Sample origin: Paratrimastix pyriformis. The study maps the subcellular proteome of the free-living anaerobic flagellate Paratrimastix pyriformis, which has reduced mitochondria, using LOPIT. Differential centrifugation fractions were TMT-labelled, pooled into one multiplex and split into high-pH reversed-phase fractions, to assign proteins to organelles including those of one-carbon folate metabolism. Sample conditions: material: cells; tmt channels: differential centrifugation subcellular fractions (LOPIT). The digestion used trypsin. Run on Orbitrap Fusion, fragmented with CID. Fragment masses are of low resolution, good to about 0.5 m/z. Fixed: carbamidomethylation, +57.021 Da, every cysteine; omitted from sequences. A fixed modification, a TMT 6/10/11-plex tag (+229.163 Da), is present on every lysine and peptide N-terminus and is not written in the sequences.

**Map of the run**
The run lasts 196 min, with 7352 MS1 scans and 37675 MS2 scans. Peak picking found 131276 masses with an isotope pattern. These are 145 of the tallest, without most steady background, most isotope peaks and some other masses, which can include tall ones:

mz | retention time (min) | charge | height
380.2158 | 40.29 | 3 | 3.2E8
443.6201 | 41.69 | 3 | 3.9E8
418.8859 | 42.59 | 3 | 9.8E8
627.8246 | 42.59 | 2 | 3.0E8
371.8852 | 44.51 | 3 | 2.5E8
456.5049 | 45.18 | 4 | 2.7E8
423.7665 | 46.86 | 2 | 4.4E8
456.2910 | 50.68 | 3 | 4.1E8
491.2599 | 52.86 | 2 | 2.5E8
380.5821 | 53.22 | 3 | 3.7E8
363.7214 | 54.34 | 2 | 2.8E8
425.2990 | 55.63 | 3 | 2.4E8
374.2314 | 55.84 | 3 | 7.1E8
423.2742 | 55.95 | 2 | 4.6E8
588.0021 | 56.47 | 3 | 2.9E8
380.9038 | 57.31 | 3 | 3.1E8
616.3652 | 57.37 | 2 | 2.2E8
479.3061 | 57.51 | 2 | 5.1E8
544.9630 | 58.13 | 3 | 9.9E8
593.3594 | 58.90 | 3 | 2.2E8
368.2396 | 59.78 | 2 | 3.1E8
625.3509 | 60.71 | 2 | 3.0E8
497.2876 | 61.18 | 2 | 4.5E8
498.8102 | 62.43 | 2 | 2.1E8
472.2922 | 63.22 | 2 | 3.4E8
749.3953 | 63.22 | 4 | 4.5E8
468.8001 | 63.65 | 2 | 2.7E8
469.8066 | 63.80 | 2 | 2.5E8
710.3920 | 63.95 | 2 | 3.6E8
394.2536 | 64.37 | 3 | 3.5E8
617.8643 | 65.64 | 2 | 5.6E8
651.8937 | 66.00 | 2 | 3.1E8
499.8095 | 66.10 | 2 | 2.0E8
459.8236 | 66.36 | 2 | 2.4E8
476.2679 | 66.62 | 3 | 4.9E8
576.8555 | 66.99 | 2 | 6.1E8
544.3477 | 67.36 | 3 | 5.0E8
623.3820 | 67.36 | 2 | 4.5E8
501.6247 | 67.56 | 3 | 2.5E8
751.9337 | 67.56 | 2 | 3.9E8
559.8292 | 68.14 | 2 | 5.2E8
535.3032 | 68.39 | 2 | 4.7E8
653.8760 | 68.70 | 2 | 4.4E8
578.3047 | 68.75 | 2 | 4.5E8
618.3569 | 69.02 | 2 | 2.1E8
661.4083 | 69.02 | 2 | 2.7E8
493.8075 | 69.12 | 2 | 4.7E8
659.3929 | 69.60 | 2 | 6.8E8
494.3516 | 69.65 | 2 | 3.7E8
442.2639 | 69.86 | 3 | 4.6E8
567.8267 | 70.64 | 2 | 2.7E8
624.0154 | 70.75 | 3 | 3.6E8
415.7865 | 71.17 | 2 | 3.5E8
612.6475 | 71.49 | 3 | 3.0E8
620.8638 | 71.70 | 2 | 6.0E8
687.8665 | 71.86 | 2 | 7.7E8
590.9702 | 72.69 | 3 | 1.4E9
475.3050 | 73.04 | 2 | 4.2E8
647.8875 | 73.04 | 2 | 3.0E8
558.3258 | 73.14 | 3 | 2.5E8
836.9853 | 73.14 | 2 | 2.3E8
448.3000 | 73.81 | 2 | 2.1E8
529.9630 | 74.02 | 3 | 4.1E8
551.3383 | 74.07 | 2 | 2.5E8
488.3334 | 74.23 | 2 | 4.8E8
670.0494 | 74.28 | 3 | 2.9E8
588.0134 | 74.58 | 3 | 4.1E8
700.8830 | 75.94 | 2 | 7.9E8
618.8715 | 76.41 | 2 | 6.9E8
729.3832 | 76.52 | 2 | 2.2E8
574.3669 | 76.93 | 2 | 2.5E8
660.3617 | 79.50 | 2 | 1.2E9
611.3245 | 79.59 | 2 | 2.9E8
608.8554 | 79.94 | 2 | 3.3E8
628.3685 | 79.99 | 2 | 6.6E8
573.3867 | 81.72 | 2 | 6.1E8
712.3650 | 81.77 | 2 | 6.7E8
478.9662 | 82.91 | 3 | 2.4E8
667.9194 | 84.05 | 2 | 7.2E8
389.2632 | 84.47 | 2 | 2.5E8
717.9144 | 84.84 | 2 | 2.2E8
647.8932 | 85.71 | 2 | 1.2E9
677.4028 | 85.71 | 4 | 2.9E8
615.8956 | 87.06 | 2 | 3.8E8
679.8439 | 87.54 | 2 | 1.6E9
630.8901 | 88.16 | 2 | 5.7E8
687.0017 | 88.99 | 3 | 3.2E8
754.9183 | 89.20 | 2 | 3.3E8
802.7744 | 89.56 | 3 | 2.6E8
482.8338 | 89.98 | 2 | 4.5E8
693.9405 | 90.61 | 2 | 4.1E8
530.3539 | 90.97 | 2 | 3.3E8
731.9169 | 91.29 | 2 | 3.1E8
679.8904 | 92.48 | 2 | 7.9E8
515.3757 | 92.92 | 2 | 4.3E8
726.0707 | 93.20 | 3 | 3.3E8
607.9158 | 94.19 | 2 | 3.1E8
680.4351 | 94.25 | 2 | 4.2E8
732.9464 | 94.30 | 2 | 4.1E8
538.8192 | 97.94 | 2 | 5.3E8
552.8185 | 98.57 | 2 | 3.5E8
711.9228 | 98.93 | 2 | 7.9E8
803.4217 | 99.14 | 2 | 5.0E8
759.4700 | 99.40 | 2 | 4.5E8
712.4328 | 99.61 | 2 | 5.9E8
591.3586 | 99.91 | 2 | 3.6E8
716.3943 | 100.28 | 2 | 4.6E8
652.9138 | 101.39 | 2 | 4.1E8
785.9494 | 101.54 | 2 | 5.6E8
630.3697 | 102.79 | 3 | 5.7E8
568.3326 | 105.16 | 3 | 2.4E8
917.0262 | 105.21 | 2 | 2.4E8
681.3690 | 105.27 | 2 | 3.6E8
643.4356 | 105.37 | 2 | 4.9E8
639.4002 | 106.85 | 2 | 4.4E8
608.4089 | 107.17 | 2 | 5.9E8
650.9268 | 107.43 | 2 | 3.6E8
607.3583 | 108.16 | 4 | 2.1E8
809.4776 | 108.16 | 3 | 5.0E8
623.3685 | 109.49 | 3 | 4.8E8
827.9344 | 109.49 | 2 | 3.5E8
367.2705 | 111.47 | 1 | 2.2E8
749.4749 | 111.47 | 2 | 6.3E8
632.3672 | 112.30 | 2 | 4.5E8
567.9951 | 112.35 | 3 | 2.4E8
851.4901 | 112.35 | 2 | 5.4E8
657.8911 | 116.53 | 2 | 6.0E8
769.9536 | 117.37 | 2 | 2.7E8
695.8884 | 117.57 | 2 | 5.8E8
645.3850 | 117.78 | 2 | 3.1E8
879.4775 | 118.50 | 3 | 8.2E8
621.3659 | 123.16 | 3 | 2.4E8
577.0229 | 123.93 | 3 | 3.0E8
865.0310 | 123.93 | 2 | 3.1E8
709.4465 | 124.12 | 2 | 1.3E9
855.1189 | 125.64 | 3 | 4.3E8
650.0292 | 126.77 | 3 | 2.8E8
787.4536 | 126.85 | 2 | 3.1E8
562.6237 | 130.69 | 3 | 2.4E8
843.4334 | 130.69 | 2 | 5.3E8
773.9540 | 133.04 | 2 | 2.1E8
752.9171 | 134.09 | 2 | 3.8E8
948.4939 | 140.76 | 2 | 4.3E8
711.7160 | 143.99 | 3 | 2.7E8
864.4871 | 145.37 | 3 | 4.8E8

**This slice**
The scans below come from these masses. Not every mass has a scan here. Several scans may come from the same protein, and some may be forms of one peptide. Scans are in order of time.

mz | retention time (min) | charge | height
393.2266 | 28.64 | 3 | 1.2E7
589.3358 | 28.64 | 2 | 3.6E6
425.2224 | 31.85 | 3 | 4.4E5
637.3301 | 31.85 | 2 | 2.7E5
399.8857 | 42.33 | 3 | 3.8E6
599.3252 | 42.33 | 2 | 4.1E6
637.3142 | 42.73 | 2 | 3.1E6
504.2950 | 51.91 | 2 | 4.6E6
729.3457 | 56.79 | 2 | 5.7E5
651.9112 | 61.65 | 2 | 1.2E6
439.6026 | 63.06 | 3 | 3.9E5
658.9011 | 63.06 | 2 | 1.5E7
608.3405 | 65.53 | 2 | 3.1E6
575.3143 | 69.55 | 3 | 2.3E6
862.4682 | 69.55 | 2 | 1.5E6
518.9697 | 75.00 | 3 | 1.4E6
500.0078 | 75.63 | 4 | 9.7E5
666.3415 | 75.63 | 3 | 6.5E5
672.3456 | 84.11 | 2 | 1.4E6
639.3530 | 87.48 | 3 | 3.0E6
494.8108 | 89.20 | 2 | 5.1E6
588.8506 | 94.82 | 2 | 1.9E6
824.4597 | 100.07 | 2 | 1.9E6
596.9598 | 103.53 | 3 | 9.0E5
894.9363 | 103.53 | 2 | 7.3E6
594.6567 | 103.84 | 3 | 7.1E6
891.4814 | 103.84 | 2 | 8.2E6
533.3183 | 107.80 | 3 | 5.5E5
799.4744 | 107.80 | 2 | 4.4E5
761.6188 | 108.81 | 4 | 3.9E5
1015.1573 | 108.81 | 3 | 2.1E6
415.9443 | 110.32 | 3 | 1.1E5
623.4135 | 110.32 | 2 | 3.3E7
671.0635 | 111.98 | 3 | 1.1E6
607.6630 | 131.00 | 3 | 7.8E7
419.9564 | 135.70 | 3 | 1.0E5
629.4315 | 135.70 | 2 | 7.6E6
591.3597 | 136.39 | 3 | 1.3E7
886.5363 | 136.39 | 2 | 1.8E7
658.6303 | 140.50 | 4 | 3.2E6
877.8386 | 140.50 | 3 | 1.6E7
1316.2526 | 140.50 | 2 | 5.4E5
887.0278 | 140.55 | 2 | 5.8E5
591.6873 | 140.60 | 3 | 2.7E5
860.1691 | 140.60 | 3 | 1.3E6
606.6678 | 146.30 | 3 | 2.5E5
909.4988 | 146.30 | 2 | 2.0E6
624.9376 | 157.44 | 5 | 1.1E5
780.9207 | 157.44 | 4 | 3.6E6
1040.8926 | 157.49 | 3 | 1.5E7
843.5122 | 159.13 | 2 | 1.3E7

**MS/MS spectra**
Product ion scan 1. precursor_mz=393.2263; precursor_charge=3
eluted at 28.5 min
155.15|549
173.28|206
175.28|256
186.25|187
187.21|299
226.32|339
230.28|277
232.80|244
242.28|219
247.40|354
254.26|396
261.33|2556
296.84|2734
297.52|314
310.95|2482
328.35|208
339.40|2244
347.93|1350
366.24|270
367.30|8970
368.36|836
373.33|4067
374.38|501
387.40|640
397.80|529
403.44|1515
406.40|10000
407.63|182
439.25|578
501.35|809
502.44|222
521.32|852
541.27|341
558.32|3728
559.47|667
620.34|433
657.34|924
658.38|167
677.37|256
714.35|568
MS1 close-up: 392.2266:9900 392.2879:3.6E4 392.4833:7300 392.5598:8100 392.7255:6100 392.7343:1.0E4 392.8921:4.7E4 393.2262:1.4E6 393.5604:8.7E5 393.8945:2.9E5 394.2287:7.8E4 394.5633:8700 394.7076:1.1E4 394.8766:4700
Peptide candidates:
- HPGVGQPTR 0.99
Fragment ions:
- 175.28: y1
- 373.33: y3
- 187.21: y3 2+
- 501.35: y4
- 558.32: y5
- 657.34: y6
- 714.35: y7
- 406.40: y8 2+
- 367.30: b1
- 232.80: b2 2+
- 521.32: b3
- 261.33: b3 2+
- 620.34: b4
- 310.95: b4 2+
- 677.37: b5
- 339.40: b5 2+
- 403.44: b6 2+
- 541.27: y5-NH3
- 368.36: b1 isotope
- 374.38: y3 isotope
- 559.47: y5 isotope
- 658.38: y6 isotope

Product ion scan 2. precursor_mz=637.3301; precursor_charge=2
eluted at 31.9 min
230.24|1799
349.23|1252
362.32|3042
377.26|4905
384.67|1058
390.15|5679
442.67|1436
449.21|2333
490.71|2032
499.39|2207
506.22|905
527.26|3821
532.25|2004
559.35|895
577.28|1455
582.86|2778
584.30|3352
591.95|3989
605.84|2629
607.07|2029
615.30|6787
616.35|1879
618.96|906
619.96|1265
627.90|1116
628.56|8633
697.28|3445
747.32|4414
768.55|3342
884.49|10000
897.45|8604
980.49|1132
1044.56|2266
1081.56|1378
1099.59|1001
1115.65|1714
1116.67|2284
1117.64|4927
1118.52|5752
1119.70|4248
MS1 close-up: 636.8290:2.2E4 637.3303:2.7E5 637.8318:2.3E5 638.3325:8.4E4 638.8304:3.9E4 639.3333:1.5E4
Peptide candidates:
- CHGLAETTR 0.99
Fragment ions:
- 377.26: y3
- 506.22: y4
- 577.28: y5
- 747.32: y7
- 884.49: y8
- 442.67: y8 2+
- 390.15: b1
- 527.26: b2
- 584.30: b3
- 697.28: b4
- 349.23: b4 2+
- 768.55: b5
- 384.67: b5 2+
- 897.45: b6
- 449.21: b6 2+
- 1099.59: b8
- 559.35: y5-H2O
- 980.49: b7-H2O
- 1081.56: b8-H2O
- 362.32: a1
- 499.39: a2
- 628.56: parent-H2O 2+

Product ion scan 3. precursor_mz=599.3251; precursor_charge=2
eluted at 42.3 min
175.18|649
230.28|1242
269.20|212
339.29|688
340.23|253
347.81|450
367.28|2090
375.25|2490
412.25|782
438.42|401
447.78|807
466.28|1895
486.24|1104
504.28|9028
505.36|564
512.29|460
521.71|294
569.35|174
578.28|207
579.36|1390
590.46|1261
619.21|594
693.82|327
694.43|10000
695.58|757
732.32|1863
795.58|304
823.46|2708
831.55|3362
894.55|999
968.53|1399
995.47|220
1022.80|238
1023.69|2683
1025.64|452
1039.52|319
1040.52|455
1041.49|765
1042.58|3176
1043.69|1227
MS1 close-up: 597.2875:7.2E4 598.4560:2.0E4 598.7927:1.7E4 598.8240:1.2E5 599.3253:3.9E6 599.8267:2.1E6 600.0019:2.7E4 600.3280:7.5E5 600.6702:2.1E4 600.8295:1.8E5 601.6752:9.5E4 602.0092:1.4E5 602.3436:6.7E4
Peptide candidates:
- HVLDEAER 0.99
Fragment ions:
- 175.18: y1
- 375.25: y3
- 504.28: y4
- 619.21: y5
- 732.32: y6
- 831.55: y7
- 367.28: b1
- 466.28: b2
- 579.36: b3
- 694.43: b4
- 347.81: b4 2+
- 823.46: b5
- 412.25: b5 2+
- 894.55: b6
- 447.78: b6 2+
- 1023.69: b7
- 512.29: b7 2+
- 486.24: y4-H2O
- 339.29: a1
- 438.42: a2
- 795.58: a5
- 995.47: a7
- 590.46: parent-H2O 2+
- 505.36: y4 isotope
- 695.58: b4 isotope

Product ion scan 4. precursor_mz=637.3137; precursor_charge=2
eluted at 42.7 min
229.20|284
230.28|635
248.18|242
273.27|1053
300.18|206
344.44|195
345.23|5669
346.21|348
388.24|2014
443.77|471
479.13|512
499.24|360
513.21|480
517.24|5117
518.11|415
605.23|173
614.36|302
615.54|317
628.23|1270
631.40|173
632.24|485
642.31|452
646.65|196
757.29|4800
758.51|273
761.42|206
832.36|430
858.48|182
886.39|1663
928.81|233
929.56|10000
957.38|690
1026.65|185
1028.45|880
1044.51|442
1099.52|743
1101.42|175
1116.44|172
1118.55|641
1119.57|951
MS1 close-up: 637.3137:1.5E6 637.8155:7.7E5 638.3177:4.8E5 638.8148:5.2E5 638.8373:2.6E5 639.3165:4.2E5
Peptide candidates:
- DPAEDEAAAR 0.99
Fragment ions:
- 388.24: y4
- 517.24: y5
- 632.24: y6
- 761.42: y7
- 832.36: y8
- 929.56: y9
- 345.23: b1
- 513.21: b3
- 642.31: b4
- 757.29: b5
- 886.39: b6
- 957.38: b7
- 1028.45: b8
- 1099.52: b9
- 229.20: y2-NH3
- 300.18: y3-NH3
- 499.24: y5-H2O
- 628.23: parent-H2O 2+
- 518.11: y5 isotope

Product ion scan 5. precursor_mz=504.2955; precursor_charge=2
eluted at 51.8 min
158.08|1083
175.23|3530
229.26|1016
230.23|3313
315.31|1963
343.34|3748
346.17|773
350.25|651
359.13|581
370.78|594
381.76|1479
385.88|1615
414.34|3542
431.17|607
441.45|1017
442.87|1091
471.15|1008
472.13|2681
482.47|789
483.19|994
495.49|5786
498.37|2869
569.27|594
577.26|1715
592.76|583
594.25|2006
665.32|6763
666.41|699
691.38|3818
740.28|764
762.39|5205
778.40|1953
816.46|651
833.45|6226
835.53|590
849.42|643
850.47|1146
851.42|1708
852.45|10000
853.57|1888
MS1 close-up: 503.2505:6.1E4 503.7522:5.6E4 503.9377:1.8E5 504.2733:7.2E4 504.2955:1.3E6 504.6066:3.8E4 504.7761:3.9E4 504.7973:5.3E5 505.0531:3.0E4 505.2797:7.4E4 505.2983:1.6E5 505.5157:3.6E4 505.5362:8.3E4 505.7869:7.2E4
Peptide candidates:
- IAYNAAR 0.99
Fragment ions:
- 175.23: y1
- 431.17: y4
- 594.25: y5
- 665.32: y6
- 343.34: b1
- 414.34: b2
- 691.38: b4
- 762.39: b5
- 833.45: b6
- 158.08: y1-NH3
- 816.46: b6-NH3
- 315.31: a1
- 577.26: b3 or y5-NH3
- 495.49: parent-H2O 2+
- 666.41: y6 isotope

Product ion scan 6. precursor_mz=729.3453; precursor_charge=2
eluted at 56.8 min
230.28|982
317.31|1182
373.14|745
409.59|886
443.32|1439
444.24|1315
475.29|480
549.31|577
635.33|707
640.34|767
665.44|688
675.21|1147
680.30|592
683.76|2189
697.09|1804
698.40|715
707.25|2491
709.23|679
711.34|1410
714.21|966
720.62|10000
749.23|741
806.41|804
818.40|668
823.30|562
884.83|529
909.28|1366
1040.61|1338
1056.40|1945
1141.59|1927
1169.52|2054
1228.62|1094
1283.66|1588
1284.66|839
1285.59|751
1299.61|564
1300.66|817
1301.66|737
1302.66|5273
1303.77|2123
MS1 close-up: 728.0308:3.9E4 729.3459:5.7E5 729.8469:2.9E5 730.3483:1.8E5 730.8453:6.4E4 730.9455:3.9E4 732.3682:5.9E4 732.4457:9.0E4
Peptide candidates:
- STGCNCFINR 0.99
Fragment ions:
- 549.31: y4
- 709.23: y5
- 823.30: y6
- 1040.61: y8
- 1141.59: y9
- 317.31: b1
- 475.29: b3
- 635.33: b4
- 749.23: b5
- 909.28: b6
- 1056.40: b7
- 1169.52: b8
- 1283.66: b9
- 806.41: y6-NH3
- 720.62: parent-H2O 2+
- 1284.66: b9 isotope

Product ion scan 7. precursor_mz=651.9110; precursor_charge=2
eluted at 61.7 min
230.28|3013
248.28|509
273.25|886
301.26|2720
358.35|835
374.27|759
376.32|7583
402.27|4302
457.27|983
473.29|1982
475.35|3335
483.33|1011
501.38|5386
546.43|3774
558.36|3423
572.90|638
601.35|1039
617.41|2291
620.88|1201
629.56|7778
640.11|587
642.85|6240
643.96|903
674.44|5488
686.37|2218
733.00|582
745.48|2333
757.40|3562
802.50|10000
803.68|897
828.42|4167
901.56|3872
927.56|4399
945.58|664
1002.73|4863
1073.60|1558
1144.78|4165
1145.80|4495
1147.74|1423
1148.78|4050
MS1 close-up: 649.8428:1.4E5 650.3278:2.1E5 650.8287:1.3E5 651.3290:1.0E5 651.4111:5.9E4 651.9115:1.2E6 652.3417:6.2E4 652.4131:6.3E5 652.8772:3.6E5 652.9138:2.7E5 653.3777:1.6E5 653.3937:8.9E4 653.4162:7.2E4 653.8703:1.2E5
Peptide candidates:
- ATVGAGAAVK 0.99
Fragment ions:
- 376.32: y1
- 475.35: y2
- 546.43: y3
- 617.41: y4
- 674.44: y5
- 745.48: y6
- 802.50: y7
- 901.56: y8
- 1002.73: y9
- 301.26: b1
- 402.27: b2
- 501.38: b3
- 558.36: b4
- 686.37: b6
- 757.40: b7
- 828.42: b8
- 927.56: b9
- 358.35: y1-H2O
- 457.27: y2-H2O
- 483.33: b3-H2O
- 273.25: a1
- 374.27: a2
- 473.29: a3
- 601.35: a5
- 642.85: parent-H2O 2+
- 803.68: y7 isotope

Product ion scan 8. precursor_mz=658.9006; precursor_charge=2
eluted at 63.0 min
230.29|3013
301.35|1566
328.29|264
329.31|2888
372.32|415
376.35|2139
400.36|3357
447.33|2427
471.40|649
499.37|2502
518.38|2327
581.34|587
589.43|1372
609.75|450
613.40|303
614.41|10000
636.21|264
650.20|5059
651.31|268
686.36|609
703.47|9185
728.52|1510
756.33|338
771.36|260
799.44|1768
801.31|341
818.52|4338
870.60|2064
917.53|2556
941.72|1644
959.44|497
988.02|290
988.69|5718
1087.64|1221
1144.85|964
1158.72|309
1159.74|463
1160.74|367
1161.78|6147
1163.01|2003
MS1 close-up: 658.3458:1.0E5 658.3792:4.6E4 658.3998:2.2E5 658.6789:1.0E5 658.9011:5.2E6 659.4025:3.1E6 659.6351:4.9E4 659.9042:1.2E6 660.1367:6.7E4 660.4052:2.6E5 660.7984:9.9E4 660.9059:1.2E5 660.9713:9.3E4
Peptide candidates:
- VAVDNAAAK 0.99
Fragment ions:
- 376.35: y1
- 447.33: y2
- 518.38: y3
- 589.43: y4
- 703.47: y5
- 818.52: y6
- 917.53: y7
- 988.69: y8
- 329.31: b1
- 400.36: b2
- 499.37: b3
- 614.41: b4
- 728.52: b5
- 799.44: b6
- 870.60: b7
- 941.72: b8
- 686.36: y5-NH3
- 301.35: a1
- 372.32: a2
- 471.40: a3
- 650.20: parent-H2O 2+

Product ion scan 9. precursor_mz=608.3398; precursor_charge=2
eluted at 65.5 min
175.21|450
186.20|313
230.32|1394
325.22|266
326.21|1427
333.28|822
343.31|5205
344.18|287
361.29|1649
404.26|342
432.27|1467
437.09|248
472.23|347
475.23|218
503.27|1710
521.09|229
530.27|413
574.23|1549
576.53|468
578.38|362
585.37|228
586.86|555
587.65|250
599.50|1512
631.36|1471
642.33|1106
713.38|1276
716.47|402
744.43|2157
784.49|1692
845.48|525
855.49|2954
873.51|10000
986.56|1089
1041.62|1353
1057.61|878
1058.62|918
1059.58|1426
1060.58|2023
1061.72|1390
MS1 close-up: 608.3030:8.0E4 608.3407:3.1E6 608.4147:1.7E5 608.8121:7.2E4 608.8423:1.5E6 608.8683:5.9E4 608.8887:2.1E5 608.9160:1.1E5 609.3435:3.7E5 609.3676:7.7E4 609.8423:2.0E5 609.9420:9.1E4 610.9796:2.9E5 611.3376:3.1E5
Peptide candidates:
- MAAAGIEPAR 0.99
Fragment ions:
- 175.21: y1
- 343.31: y3
- 472.23: y4
- 585.37: y5
- 642.33: y6
- 713.38: y7
- 784.49: y8
- 855.49: y9
- 361.29: b1
- 432.27: b2
- 503.27: b3
- 574.23: b4
- 631.36: b5
- 744.43: b6
- 873.51: b7
- 1041.62: b9
- 325.22: y3-H2O
- 326.21: y3-NH3
- 333.28: a1
- 404.26: a2
- 475.23: a3
- 716.47: a6
- 845.48: a7
- 599.50: parent-H2O 2+

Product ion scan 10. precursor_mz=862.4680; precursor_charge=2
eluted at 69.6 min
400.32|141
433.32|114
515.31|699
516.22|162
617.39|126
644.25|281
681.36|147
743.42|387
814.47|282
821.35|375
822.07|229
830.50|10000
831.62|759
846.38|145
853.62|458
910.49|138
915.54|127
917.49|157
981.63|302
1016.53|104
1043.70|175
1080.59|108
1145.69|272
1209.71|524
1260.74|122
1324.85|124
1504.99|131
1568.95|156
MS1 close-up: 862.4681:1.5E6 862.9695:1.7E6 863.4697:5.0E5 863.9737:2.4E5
Peptide candidates:
- AVDEVATQTM(+15.99)GK 0.99
Fragment ions:
- 433.32: y2
- 681.36: y4
- 981.63: y7
- 1209.71: y9
- 400.32: b2
- 515.31: b3
- 644.25: b4
- 743.42: b5
- 814.47: b6
- 915.54: b7
- 853.62: parent-H2O 2+
- 516.22: b3 isotope

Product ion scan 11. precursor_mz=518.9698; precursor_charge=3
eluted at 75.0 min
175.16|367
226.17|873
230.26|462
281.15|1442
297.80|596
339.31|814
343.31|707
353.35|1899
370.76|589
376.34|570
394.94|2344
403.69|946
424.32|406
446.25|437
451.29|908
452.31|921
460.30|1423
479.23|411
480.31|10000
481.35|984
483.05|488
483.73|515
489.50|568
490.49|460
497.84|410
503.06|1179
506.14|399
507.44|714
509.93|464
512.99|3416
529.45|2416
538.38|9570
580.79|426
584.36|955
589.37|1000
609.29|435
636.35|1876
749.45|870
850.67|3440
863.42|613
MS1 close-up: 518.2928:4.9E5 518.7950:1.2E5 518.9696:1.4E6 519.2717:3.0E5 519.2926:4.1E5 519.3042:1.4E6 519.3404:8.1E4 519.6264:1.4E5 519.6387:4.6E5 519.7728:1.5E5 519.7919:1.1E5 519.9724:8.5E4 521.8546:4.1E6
Peptide candidates:
- LHPQTIIQGYR 0.99
Fragment ions:
- 175.16: y1
- 636.35: y5
- 749.45: y6
- 850.67: y7
- 538.38: y9 2+
- 343.31: b1
- 480.31: b2
- 353.35: b4 2+
- 403.69: b5 2+
- 460.30: b6 2+
- 580.79: b8 2+
- 609.29: b9 2+
- 529.45: y9-H2O 2+
- 394.94: b5-H2O 2+
- 451.29: b6-H2O 2+
- 452.31: a2
- 512.99: parent-H2O 3+
- 481.35: b2 isotope

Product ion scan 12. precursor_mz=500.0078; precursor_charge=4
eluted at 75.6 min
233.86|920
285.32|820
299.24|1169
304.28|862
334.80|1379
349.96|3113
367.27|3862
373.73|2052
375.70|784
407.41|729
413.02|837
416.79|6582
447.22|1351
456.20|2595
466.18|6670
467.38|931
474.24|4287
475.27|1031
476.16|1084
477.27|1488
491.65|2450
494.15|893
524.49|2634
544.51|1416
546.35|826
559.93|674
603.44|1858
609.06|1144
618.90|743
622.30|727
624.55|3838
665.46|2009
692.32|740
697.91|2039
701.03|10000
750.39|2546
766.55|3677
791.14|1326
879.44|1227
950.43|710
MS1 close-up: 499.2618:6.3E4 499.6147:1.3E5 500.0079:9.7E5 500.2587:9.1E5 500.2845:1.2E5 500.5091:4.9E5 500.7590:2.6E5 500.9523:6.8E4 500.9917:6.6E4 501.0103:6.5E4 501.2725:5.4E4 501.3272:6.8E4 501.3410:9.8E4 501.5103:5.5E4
Peptide candidates:
- HVMAIEHAEFEGIER 0.99
Fragment ions:
- 304.28: y2
- 474.24: y4
- 603.44: y5
- 750.39: y6
- 375.70: y6 2+
- 879.44: y7
- 950.43: y8
- 476.16: y8 2+
- 609.06: y10 2+
- 665.46: y11 2+
- 701.03: y12 2+
- 766.55: y13 2+
- 367.27: b1
- 466.18: b2
- 233.86: b2 2+
- 299.24: b3 2+
- 334.80: b4 2+
- 524.49: b7 2+
- 349.96: b7 3+
- 559.93: b8 2+
- 373.73: b8 3+
- 624.55: b9 2+
- 416.79: b9 3+
- 697.91: b10 2+
- 791.14: b12 2+
- 456.20: y4-H2O or b6 2+
- 544.51: y9 2+ or y14 3+
- 467.38: b2 isotope
- 475.27: y4 isotope

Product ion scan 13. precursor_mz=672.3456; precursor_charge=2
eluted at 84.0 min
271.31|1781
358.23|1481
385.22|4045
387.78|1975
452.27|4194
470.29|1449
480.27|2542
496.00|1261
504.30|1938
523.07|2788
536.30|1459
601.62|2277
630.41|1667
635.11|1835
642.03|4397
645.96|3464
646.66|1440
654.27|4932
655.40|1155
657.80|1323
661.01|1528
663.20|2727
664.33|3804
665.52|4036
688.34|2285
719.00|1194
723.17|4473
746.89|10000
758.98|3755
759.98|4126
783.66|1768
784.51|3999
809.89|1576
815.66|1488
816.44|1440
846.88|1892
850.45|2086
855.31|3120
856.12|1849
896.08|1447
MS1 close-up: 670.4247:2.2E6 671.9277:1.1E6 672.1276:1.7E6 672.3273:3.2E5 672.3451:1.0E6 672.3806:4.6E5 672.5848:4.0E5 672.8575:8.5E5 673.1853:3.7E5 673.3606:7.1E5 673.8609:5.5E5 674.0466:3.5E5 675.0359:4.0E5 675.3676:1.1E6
Peptide candidates: not identified

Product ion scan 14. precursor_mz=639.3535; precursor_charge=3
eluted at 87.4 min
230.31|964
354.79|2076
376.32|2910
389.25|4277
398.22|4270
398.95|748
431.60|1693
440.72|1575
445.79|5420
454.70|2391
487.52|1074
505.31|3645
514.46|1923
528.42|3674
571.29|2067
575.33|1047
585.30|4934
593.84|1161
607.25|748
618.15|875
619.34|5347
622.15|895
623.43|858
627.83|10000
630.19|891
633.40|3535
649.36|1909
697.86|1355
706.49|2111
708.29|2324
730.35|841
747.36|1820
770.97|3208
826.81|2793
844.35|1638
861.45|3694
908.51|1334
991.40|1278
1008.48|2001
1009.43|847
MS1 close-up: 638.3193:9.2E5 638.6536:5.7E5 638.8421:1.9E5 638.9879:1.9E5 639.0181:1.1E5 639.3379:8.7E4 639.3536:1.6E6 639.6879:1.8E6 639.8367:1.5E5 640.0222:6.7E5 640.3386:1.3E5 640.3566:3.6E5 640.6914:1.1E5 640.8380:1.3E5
Peptide candidates:
- PPFHSIFNQNEK 0.99
Fragment ions:
- 376.32: y1
- 505.31: y2
- 619.34: y3
- 747.36: y4
- 861.45: y5
- 1008.48: y6
- 571.29: b3
- 708.29: b4
- 354.79: b4 2+
- 398.22: b5 2+
- 908.51: b6
- 454.70: b6 2+
- 528.42: b7 2+
- 585.30: b8 2+
- 649.36: b9 2+
- 706.49: b10 2+
- 770.97: b11 2+
- 730.35: y4-NH3
- 844.35: y5-NH3
- 445.79: b6-H2O 2+
- 697.86: b10-NH3 2+ or b10-H2O 2+
- 633.40: parent-H2O 3+
- 1009.43: y6 isotope

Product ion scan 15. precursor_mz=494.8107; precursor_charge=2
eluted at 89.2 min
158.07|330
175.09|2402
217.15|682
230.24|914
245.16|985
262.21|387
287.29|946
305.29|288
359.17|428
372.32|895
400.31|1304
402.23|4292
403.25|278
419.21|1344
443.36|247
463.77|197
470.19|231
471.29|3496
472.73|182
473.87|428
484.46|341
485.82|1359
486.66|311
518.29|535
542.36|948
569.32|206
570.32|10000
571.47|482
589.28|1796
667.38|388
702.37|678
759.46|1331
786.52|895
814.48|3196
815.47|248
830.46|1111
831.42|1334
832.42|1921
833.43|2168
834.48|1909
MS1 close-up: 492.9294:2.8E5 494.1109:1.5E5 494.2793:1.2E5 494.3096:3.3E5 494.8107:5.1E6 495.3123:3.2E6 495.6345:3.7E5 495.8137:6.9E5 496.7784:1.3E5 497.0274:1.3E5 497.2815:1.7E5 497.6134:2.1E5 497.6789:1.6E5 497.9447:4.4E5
Peptide candidates:
- GIAVPFR 0.99
Fragment ions:
- 175.09: y1
- 419.21: y3
- 518.29: y4
- 589.28: y5
- 702.37: y6
- 287.29: b1
- 400.31: b2
- 471.29: b3
- 570.32: b4
- 667.38: b5
- 814.48: b6
- 158.07: y1-NH3
- 402.23: y3-NH3
- 372.32: a2
- 443.36: a3
- 542.36: a4
- 786.52: a6
- 485.82: parent-H2O 2+
- 403.25: y3-NH3 isotope
- 571.47: b4 isotope
- 815.47: b6 isotope

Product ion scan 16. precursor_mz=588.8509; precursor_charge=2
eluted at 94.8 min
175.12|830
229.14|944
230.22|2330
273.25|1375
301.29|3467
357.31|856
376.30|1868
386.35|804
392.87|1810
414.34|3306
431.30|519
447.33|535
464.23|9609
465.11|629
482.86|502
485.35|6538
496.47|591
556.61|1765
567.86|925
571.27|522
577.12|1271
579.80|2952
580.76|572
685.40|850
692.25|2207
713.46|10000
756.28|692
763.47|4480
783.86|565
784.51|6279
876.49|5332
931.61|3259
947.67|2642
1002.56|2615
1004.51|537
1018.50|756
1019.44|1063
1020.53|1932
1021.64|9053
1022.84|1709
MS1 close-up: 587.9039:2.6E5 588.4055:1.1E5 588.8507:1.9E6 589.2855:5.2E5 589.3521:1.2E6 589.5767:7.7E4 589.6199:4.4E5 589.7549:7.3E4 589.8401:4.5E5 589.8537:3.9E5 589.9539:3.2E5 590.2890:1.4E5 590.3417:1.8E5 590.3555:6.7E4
Peptide candidates:
- ALAVEAFAR 0.99
Fragment ions:
- 175.12: y1
- 464.23: y4
- 692.25: y6
- 763.47: y7
- 876.49: y8
- 301.29: b1
- 414.34: b2
- 485.35: b3
- 713.46: b5
- 784.51: b6
- 931.61: b7
- 1002.56: b8
- 229.14: y2-NH3
- 376.30: y3-NH3
- 447.33: y4-NH3
- 273.25: a1
- 386.35: a2
- 579.80: parent-H2O 2+
- 465.11: y4 isotope

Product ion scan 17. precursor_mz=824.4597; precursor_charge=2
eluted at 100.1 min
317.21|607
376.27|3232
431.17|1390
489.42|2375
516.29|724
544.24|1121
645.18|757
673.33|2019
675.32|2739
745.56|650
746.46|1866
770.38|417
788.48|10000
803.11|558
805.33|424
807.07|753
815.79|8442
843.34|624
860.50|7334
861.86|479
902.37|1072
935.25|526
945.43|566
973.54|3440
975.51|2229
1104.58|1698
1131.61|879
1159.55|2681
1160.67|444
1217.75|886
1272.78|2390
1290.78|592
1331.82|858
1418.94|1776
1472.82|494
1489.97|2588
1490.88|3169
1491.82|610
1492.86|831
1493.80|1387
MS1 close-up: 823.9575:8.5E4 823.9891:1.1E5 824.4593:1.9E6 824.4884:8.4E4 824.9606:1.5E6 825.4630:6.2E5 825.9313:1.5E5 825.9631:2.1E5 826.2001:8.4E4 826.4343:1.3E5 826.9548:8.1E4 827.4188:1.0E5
Peptide candidates:
- SNLEDNAWLK 0.99
Fragment ions:
- 376.27: y1
- 489.42: y2
- 675.32: y3
- 746.46: y4
- 860.50: y5
- 975.51: y6
- 1104.58: y7
- 1217.75: y8
- 1331.82: y9
- 317.21: b1
- 431.17: b2
- 544.24: b3
- 673.33: b4
- 788.48: b5
- 902.37: b6
- 973.54: b7
- 1159.55: b8
- 1272.78: b9
- 843.34: y5-NH3
- 770.38: b5-H2O
- 516.29: a3
- 645.18: a4
- 945.43: a7
- 1131.61: a8
- 815.79: parent-H2O 2+
- 1160.67: b8 isotope

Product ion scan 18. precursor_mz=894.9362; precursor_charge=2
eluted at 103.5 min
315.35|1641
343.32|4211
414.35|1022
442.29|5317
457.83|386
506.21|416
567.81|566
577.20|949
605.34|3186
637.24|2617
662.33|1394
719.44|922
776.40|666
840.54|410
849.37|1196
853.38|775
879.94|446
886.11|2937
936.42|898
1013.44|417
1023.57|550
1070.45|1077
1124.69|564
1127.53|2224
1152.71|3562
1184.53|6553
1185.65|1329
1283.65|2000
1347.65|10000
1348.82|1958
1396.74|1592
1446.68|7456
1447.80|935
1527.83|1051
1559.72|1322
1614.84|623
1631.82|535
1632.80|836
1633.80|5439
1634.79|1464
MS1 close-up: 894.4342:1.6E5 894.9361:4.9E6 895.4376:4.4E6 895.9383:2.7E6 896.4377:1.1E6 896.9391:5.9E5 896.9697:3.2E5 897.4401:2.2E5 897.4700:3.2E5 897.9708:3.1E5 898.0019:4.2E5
Peptide candidates:
- LVYGGGCSEMLMSR 0.99
Fragment ions:
- 506.21: y4
- 637.24: y5
- 853.38: y7
- 1013.44: y8
- 1070.45: y9
- 1127.53: y10
- 1184.53: y11
- 1347.65: y12
- 1446.68: y13
- 343.32: b1
- 442.29: b2
- 605.34: b3
- 662.33: b4
- 719.44: b5
- 776.40: b6
- 936.42: b7
- 1023.57: b8
- 1152.71: b9
- 1283.65: b10
- 1396.74: b11
- 1527.83: b12
- 1614.84: b13
- 315.35: a1
- 414.35: a2
- 1124.69: a9
- 886.11: parent-H2O 2+
- 1185.65: y11 isotope
- 1348.82: y12 isotope
- 1447.80: y13 isotope

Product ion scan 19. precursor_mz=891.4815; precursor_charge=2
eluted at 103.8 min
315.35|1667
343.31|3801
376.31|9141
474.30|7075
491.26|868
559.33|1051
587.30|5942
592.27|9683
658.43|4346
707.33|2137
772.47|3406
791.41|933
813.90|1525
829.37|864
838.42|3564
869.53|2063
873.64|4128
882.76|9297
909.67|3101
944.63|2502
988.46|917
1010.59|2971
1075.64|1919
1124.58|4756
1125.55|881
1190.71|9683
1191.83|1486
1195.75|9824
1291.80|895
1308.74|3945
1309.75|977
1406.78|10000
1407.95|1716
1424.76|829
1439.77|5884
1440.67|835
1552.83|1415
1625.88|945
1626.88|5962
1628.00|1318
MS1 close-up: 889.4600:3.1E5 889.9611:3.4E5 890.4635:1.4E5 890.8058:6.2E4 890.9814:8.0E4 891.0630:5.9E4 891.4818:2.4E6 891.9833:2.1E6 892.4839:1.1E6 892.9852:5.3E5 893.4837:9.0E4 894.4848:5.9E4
Peptide candidates:
- IMIANTAMDTDK 0.99
Fragment ions:
- 376.31: y1
- 491.26: y2
- 592.27: y3
- 707.33: y4
- 838.42: y5
- 909.67: y6
- 1010.59: y7
- 1124.58: y8
- 1195.75: y9
- 1308.74: y10
- 1439.77: y11
- 343.31: b1
- 474.30: b2
- 587.30: b3
- 658.43: b4
- 772.47: b5
- 873.64: b6
- 944.63: b7
- 1075.64: b8
- 1190.71: b9
- 1291.80: b10
- 1406.78: b11
- 315.35: a1
- 559.33: a3
- 882.76: parent-H2O 2+
- 1125.55: y8 isotope
- 1191.83: b9 isotope
- 1309.75: y10 isotope
- 1407.95: b11 isotope
- 1440.67: y11 isotope

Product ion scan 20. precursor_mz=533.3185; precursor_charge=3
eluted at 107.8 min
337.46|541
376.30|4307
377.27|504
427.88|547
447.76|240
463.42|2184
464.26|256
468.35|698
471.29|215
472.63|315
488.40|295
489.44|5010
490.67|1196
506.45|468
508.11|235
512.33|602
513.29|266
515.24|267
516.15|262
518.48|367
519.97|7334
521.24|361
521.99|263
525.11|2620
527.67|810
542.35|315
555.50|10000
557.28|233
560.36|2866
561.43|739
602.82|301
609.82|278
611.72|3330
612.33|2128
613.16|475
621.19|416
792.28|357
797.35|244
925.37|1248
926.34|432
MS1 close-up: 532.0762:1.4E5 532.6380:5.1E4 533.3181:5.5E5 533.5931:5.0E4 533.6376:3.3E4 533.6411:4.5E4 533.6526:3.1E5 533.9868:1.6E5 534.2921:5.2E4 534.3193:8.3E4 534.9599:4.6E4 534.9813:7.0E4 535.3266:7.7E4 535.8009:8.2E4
Peptide candidates:
- M(+15.99)SSFVGAIAIK 0.99
Fragment ions:
- 376.30: y1
- 489.44: y2
- 560.36: y3
- 797.35: b5
- 427.88: b6 2+
- 925.37: b7
- 463.42: b7 2+
- 519.97: b8 2+
- 555.50: b9 2+
- 612.33: b10 2+
- 542.35: y3-H2O
- 527.67: parent-H2O 3+
- 561.43: y3 isotope
- 926.34: b7 isotope

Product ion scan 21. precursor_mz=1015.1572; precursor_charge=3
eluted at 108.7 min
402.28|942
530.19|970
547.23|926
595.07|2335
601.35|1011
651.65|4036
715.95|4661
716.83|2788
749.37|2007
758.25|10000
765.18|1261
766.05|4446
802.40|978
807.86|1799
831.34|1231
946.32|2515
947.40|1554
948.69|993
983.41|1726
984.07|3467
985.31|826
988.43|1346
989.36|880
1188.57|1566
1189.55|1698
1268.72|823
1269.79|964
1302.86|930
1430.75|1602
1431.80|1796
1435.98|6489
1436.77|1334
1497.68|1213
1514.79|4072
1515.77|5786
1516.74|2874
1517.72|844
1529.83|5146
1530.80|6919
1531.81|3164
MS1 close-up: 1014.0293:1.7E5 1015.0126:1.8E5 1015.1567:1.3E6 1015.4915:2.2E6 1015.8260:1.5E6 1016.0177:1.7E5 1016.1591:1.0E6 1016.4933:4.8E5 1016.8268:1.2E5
Peptide candidates:
- STEGPTGEAELEVPEGTLADDDAQNIR 0.90
Fragment ions:
- 402.28: y3
- 530.19: y4
- 601.35: y5
- 831.34: y7
- 946.32: y8
- 1514.79: y14
- 758.25: y14 2+
- 807.86: y15 2+
- 547.23: b3
- 802.40: b6
- 988.43: b8
- 1188.57: b10
- 595.07: b10 2+
- 651.65: b11 2+
- 1430.75: b12
- 715.95: b12 2+
- 1529.83: b13
- 1497.68: y14-NH3
- 984.07: y18-H2O 2+
- 948.69: b17-H2O 2+
- 947.40: y8 isotope
- 989.36: b8 isotope
- 1431.80: b12 isotope

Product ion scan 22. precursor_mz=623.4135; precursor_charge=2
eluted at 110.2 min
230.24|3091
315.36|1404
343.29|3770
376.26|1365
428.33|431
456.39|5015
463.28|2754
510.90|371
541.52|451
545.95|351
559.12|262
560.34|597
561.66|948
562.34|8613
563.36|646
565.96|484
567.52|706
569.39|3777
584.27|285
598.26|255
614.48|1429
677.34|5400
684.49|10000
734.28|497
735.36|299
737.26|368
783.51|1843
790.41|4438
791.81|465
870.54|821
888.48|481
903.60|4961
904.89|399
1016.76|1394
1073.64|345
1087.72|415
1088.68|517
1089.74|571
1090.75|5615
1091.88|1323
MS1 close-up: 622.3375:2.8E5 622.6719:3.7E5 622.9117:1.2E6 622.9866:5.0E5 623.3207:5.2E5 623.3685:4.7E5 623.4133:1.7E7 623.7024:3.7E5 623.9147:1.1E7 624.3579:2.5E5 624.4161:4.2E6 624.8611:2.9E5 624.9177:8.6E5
Peptide candidates:
- LLIDVSK 0.99
Fragment ions:
- 376.26: y1
- 463.28: y2
- 562.34: y3
- 677.34: y4
- 790.41: y5
- 903.60: y6
- 343.29: b1
- 456.39: b2
- 569.39: b3
- 684.49: b4
- 783.51: b5
- 870.54: b6
- 315.36: a1
- 428.33: a2
- 541.52: a3
- 614.48: parent-H2O 2+
- 563.36: y3 isotope

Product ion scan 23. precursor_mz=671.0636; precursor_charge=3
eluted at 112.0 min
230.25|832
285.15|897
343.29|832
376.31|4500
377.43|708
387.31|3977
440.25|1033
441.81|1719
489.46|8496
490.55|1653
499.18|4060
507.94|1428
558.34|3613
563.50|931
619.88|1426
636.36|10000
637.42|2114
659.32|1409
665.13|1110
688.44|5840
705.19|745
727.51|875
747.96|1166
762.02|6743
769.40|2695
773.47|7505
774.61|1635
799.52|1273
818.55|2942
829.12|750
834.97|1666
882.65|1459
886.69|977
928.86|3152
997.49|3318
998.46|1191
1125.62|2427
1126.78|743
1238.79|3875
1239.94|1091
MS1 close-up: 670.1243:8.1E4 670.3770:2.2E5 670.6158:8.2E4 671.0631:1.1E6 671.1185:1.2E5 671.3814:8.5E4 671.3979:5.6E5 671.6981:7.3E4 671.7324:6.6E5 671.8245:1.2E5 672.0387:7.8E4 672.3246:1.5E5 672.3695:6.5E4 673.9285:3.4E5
Peptide candidates:
- LAGSPNLDQIHFIK 0.99
Fragment ions:
- 376.31: y1
- 489.46: y2
- 636.36: y3
- 773.47: y4
- 387.31: y4 2+
- 886.69: y5
- 507.94: y6 2+
- 727.51: y10 2+
- 799.52: y12 2+
- 834.97: y13 2+
- 343.29: b1
- 558.34: b4
- 769.40: b6
- 882.65: b7
- 441.81: b7 2+
- 997.49: b8
- 499.18: b8 2+
- 1125.62: b9
- 563.50: b9 2+
- 1238.79: b10
- 619.88: b10 2+
- 688.44: b11 2+
- 762.02: b12 2+
- 818.55: b13 2+
- 665.13: parent-H2O 3+
- 377.43: y1 isotope
- 490.55: y2 isotope
- 774.61: y4 isotope
- 998.46: b8 isotope
- 1126.78: b9 isotope
- 1239.94: b10 isotope

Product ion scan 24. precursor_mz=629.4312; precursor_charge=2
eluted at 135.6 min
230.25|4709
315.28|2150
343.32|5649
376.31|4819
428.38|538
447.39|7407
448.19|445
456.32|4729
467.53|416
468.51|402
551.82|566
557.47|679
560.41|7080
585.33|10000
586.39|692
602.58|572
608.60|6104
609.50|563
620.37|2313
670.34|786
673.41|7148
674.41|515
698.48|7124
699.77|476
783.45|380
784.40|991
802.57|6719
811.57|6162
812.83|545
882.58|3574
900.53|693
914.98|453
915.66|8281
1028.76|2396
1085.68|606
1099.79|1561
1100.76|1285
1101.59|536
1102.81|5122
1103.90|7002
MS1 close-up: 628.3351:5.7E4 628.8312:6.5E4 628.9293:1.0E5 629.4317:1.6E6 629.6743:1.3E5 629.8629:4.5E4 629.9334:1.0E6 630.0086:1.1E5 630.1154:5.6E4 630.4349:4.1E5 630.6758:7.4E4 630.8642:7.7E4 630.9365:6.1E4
Peptide candidates:
- LLELLAK 0.99
Fragment ions:
- 376.31: y1
- 447.39: y2
- 560.41: y3
- 673.41: y4
- 802.57: y5
- 915.66: y6
- 343.32: b1
- 456.32: b2
- 585.33: b3
- 698.48: b4
- 811.57: b5
- 882.58: b6
- 784.40: y5-H2O
- 315.28: a1
- 428.38: a2
- 557.47: a3
- 620.37: parent-H2O 2+
- 586.39: b3 isotope
- 674.41: y4 isotope

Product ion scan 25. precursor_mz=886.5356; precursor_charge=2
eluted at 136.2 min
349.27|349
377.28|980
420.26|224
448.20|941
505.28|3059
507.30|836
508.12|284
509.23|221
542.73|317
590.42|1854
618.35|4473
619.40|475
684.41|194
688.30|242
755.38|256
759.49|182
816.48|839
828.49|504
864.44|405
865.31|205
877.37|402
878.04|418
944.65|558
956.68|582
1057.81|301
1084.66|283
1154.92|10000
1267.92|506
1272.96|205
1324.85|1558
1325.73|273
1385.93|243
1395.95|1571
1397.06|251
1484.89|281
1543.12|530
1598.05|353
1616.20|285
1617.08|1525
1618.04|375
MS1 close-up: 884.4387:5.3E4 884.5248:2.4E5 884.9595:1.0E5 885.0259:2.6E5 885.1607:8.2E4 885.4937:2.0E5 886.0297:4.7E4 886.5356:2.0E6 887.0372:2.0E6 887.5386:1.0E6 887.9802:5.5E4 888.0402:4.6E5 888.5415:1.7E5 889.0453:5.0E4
Peptide candidates:
- FAGLPLQGASTIVLR 0.99
Fragment ions:
- 688.30: y6
- 759.49: y7
- 816.48: y8
- 944.65: y9
- 1057.81: y10
- 1154.92: y11
- 1267.92: y12
- 1324.85: y13
- 1395.95: y14
- 377.28: b1
- 448.20: b2
- 505.28: b3
- 618.35: b4
- 828.49: b6
- 956.68: b7
- 1084.66: b9
- 1272.96: b11
- 1385.93: b12
- 1484.89: b13
- 1598.05: b14
- 349.27: a1
- 420.26: a2
- 590.42: a4
- 619.40: b4 isotope
- 1325.73: y13 isotope
- 1397.06: y14 isotope

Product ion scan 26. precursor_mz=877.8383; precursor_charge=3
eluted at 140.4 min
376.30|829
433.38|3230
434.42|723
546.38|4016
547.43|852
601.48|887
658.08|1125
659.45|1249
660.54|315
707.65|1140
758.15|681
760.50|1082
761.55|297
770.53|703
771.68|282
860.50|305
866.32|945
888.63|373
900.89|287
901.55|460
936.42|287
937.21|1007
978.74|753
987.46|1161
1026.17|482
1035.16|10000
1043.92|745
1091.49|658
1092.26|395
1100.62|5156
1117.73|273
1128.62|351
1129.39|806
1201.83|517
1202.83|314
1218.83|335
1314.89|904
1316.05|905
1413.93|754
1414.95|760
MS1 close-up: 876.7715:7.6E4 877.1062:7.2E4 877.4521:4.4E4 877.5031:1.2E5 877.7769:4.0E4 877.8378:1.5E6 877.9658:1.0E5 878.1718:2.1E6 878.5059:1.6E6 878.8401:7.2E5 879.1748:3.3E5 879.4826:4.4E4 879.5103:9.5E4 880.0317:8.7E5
Peptide candidates:
- ILQSVSGSEAIVTNDGATILGK 0.99
Fragment ions:
- 376.30: y1
- 433.38: y2
- 546.38: y3
- 659.45: y4
- 760.50: y5
- 888.63: y7
- 1117.73: y9
- 1218.83: y10
- 770.53: b5
- 601.48: b10 2+
- 1314.89: b11
- 658.08: b11 2+
- 1413.93: b12
- 707.65: b12 2+
- 758.15: b13 2+
- 987.46: b18 2+
- 1128.62: b21 2+
- 434.42: y2 isotope
- 547.43: y3 isotope
- 660.54: y4 isotope
- 761.55: y5 isotope
- 771.68: b5 isotope
- 1316.05: b11 isotope
- 1414.95: b12 isotope

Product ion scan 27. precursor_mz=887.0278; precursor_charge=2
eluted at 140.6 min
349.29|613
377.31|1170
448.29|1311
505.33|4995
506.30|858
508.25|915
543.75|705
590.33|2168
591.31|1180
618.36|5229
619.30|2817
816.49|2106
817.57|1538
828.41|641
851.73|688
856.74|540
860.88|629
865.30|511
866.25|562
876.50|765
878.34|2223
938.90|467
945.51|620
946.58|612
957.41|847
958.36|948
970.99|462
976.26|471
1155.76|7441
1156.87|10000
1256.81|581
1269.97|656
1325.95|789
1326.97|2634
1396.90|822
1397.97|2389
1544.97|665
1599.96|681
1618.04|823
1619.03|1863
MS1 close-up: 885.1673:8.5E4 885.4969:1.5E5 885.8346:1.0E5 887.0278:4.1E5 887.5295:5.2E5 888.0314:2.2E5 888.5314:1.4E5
Compared with scan 25, the neutral mass is about 0.98 Da heavier. Shared peaks include that scan's b1, b2, b3, b4, b6 and y8.
Peptide candidates:
- FAGLPLQ(+0.98)GASTIVLR 0.90
Fragment ions:
- 816.49: y8
- 945.51: y9
- 1155.76: y11
- 1325.95: y13
- 1396.90: y14
- 377.31: b1
- 448.29: b2
- 505.33: b3
- 618.36: b4
- 828.41: b6
- 1256.81: b11-NH3
- 349.29: a1
- 590.33: a4
- 878.34: parent-H2O 2+
- 506.30: b3 isotope
- 619.30: b4 isotope

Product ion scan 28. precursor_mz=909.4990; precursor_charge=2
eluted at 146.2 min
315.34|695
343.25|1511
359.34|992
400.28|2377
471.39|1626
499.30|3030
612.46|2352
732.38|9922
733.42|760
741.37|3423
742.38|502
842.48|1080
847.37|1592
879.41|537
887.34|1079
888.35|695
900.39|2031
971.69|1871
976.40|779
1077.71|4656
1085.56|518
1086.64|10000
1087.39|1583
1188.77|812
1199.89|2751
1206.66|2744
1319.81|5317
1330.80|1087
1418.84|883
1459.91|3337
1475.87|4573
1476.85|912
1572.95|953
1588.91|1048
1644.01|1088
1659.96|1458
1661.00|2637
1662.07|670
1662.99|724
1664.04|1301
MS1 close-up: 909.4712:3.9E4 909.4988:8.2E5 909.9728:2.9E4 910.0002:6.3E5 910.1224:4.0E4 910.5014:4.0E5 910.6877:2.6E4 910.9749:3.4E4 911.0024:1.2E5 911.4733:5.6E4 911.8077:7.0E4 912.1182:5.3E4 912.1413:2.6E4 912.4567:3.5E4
Peptide candidates:
- LGVLETEDLMELAR 0.99
Fragment ions:
- 359.34: y3
- 732.38: y6
- 847.37: y7
- 976.40: y8
- 1077.71: y9
- 1206.66: y10
- 1319.81: y11
- 1418.84: y12
- 1475.87: y13
- 343.25: b1
- 400.28: b2
- 499.30: b3
- 612.46: b4
- 741.37: b5
- 842.48: b6
- 971.69: b7
- 1086.64: b8
- 1199.89: b9
- 1330.80: b10
- 1459.91: b11
- 1572.95: b12
- 1644.01: b13
- 1188.77: y10-H2O
- 315.34: a1
- 471.39: a3
- 900.39: parent-H2O 2+
- 733.42: y6 isotope
- 742.38: b5 isotope
- 1476.85: y13 isotope

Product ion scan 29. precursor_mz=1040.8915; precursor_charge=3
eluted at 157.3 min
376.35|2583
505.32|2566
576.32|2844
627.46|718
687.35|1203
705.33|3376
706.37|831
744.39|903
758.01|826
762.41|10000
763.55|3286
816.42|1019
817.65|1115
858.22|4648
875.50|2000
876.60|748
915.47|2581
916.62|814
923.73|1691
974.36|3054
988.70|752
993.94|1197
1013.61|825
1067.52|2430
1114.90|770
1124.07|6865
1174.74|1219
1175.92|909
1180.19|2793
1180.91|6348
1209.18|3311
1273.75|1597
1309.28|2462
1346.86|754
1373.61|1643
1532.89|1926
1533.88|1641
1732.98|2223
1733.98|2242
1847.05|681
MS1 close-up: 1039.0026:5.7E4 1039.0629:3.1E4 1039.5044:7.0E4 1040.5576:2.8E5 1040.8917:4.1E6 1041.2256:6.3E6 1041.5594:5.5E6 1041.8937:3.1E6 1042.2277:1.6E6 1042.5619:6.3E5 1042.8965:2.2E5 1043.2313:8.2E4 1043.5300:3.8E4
Peptide candidates:
- TQDIEVGDGTTSVTVLTGELLGEAEK 0.99
Fragment ions:
- 376.35: y1
- 505.32: y2
- 576.32: y3
- 705.33: y4
- 762.41: y5
- 875.50: y6
- 988.70: y7
- 1174.74: y9
- 687.35: b4
- 816.42: b5
- 915.47: b6
- 1346.86: b11
- 1532.89: b13
- 817.65: b14 2+
- 1732.98: b15
- 923.73: b16 2+
- 974.36: b17 2+
- 1067.52: b19 2+
- 1124.07: b20 2+
- 1180.19: b21 2+
- 1373.61: b25 2+
- 758.01: b13-H2O 2+
- 858.22: b15-H2O 2+
- 744.39: y5-H2O or y12 2+
- 706.37: y4 isotope
- 763.55: y5 isotope
- 876.60: y6 isotope
- 916.62: b6 isotope
- 1175.92: y9 isotope
- 1533.88: b13 isotope
- 1733.98: b15 isotope

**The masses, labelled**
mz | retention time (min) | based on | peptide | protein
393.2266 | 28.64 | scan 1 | HPGVGQPTR | CCT-beta (A0ABQ8UPV6)
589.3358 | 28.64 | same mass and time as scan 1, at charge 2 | HPGVGQPTR | CCT-beta (A0ABQ8UPV6)
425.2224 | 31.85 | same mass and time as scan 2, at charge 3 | CHGLAETTR | F-box domain-containing protein (A0ABQ8UTY9)
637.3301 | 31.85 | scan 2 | CHGLAETTR | F-box domain-containing protein (A0ABQ8UTY9)
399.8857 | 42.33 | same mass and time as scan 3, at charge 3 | HVLDEAER | CCT-beta (A0ABQ8UPV6)
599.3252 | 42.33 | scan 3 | HVLDEAER | CCT-beta (A0ABQ8UPV6)
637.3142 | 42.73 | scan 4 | DPAEDEAAAR | HEAT repeat-containing protein 1 (A0ABQ8UVW5)
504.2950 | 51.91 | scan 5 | IAYNAAR | CCT-beta (A0ABQ8UPV6)
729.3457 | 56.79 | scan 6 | STGCNCFINR | CCT-beta (A0ABQ8UPV6)
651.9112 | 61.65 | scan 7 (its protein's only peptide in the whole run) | ATVGAGAAVK | Uncharacterized protein (A0ABQ8UII7) (rests on one peptide)
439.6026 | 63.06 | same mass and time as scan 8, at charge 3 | VAVDNAAAK | CCT-beta (A0ABQ8UPV6)
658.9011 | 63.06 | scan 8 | VAVDNAAAK | CCT-beta (A0ABQ8UPV6)
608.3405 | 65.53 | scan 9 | MAAAGIEPAR | F-box domain-containing protein (A0ABQ8UTY9)
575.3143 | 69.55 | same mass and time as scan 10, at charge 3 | AVDEVATQTM(+15.99)GK | CCT-beta (A0ABQ8UPV6)
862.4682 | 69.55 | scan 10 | AVDEVATQTM(+15.99)GK | CCT-beta (A0ABQ8UPV6)
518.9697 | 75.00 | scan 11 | LHPQTIIQGYR | CCT-beta (A0ABQ8UPV6)
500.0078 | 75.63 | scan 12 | HVMAIEHAEFEGIER | CCT-beta (A0ABQ8UPV6)
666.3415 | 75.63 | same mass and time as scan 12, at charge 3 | HVMAIEHAEFEGIER | CCT-beta (A0ABQ8UPV6)
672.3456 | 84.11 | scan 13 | not assigned | -
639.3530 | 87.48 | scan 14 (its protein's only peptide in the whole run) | PPFHSIFNQNEK | Actin-related protein 2/3 complex subunit 3 (A0ABQ8UT04) (rests on one peptide)
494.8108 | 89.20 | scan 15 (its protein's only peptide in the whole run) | GIAVPFR | O-acetyl-ADP-ribose deacetylase 1 (A0ABQ8UKV7) (rests on one peptide)
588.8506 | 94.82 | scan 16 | ALAVEAFAR | CCT-beta (A0ABQ8UPV6)
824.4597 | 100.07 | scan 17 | SNLEDNAWLK | Dipeptidyl peptidase IV (CD26) (A0ABQ8UBU6)
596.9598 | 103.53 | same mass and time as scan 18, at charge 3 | LVYGGGCSEMLMSR | CCT-beta (A0ABQ8UPV6)
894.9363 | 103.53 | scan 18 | LVYGGGCSEMLMSR | CCT-beta (A0ABQ8UPV6)
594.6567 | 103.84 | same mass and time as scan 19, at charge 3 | IMIANTAMDTDK | CCT-beta (A0ABQ8UPV6)
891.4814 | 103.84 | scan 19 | IMIANTAMDTDK | CCT-beta (A0ABQ8UPV6)
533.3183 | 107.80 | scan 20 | M(+15.99)SSFVGAIAIK | CCT-beta (A0ABQ8UPV6)
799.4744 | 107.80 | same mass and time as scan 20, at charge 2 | M(+15.99)SSFVGAIAIK | CCT-beta (A0ABQ8UPV6)
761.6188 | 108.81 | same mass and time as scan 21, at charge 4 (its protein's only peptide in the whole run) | STEGPTGEAELEVPEGTLADDDAQNIR | Ribosomal RNA-processing protein 42 (A0ABQ8URE8) (rests on one peptide)
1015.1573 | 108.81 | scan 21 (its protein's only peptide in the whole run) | STEGPTGEAELEVPEGTLADDDAQNIR | Ribosomal RNA-processing protein 42 (A0ABQ8URE8) (rests on one peptide)
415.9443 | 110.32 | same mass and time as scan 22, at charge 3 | LLIDVSK | CCT-beta (A0ABQ8UPV6)
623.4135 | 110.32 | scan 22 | LLIDVSK | CCT-beta (A0ABQ8UPV6)
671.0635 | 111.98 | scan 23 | LAGSPNLDQIHFIK | CCT-beta (A0ABQ8UPV6)
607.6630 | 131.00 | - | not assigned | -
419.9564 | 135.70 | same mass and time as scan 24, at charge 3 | LLELLAK | HEAT repeat-containing protein 1 (A0ABQ8UVW5)
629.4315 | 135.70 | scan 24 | LLELLAK | HEAT repeat-containing protein 1 (A0ABQ8UVW5)
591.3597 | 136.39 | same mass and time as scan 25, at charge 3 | FAGLPLQGASTIVLR | CCT-beta (A0ABQ8UPV6)
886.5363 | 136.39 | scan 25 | FAGLPLQGASTIVLR | CCT-beta (A0ABQ8UPV6)
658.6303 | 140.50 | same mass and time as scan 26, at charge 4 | ILQSVSGSEAIVTNDGATILGK | CCT-beta (A0ABQ8UPV6)
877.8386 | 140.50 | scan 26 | ILQSVSGSEAIVTNDGATILGK | CCT-beta (A0ABQ8UPV6)
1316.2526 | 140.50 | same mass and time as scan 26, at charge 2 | ILQSVSGSEAIVTNDGATILGK | CCT-beta (A0ABQ8UPV6)
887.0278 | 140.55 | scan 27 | FAGLPLQ(+0.98)GASTIVLR | CCT-beta (A0ABQ8UPV6)
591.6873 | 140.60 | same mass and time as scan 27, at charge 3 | FAGLPLQ(+0.98)GASTIVLR | CCT-beta (A0ABQ8UPV6)
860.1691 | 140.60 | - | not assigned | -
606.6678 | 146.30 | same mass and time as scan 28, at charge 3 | LGVLETEDLMELAR | Dipeptidyl peptidase IV (CD26) (A0ABQ8UBU6)
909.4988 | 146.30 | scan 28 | LGVLETEDLMELAR | Dipeptidyl peptidase IV (CD26) (A0ABQ8UBU6)
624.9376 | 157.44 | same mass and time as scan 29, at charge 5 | TQDIEVGDGTTSVTVLTGELLGEAEK | CCT-beta (A0ABQ8UPV6)
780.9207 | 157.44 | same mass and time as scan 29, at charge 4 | TQDIEVGDGTTSVTVLTGELLGEAEK | CCT-beta (A0ABQ8UPV6)
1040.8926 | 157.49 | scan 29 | TQDIEVGDGTTSVTVLTGELLGEAEK | CCT-beta (A0ABQ8UPV6)
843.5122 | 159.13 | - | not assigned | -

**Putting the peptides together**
- Scans 1, 3, 5, 6, 8, 10, 11, 12, 16, 18, 19, 20, 22, 23, 25, 26, 27 and 29: 17 peptides of CCT-beta (PAPYR_4665, A0ABQ8UPV6). These scans cover residues 21-31, 46-109, 115-132, 184-197, 217-225, 231-242, 278-287, 302-316, 356-370, 375-382, 400-425 and 427-435 of its 529 residues.
- Scans 2 and 9: 2 peptides of F-box domain-containing protein (PAPYR_1575, A0ABQ8UTY9). These scans cover residues 214-223 and 258-266 of its 376 residues.
- Scans 4 and 24: 2 peptides of HEAT repeat-containing protein 1 (PAPYR_595, A0ABQ8UVW5). These scans cover residues 299-308 and 383-389 of its 470 residues.
- Scans 17 and 28: 2 peptides of Dipeptidyl peptidase IV (CD26) (PAPYR_7888, A0ABQ8UBU6). These scans cover residues 518-527 and 629-642 of its 820 residues.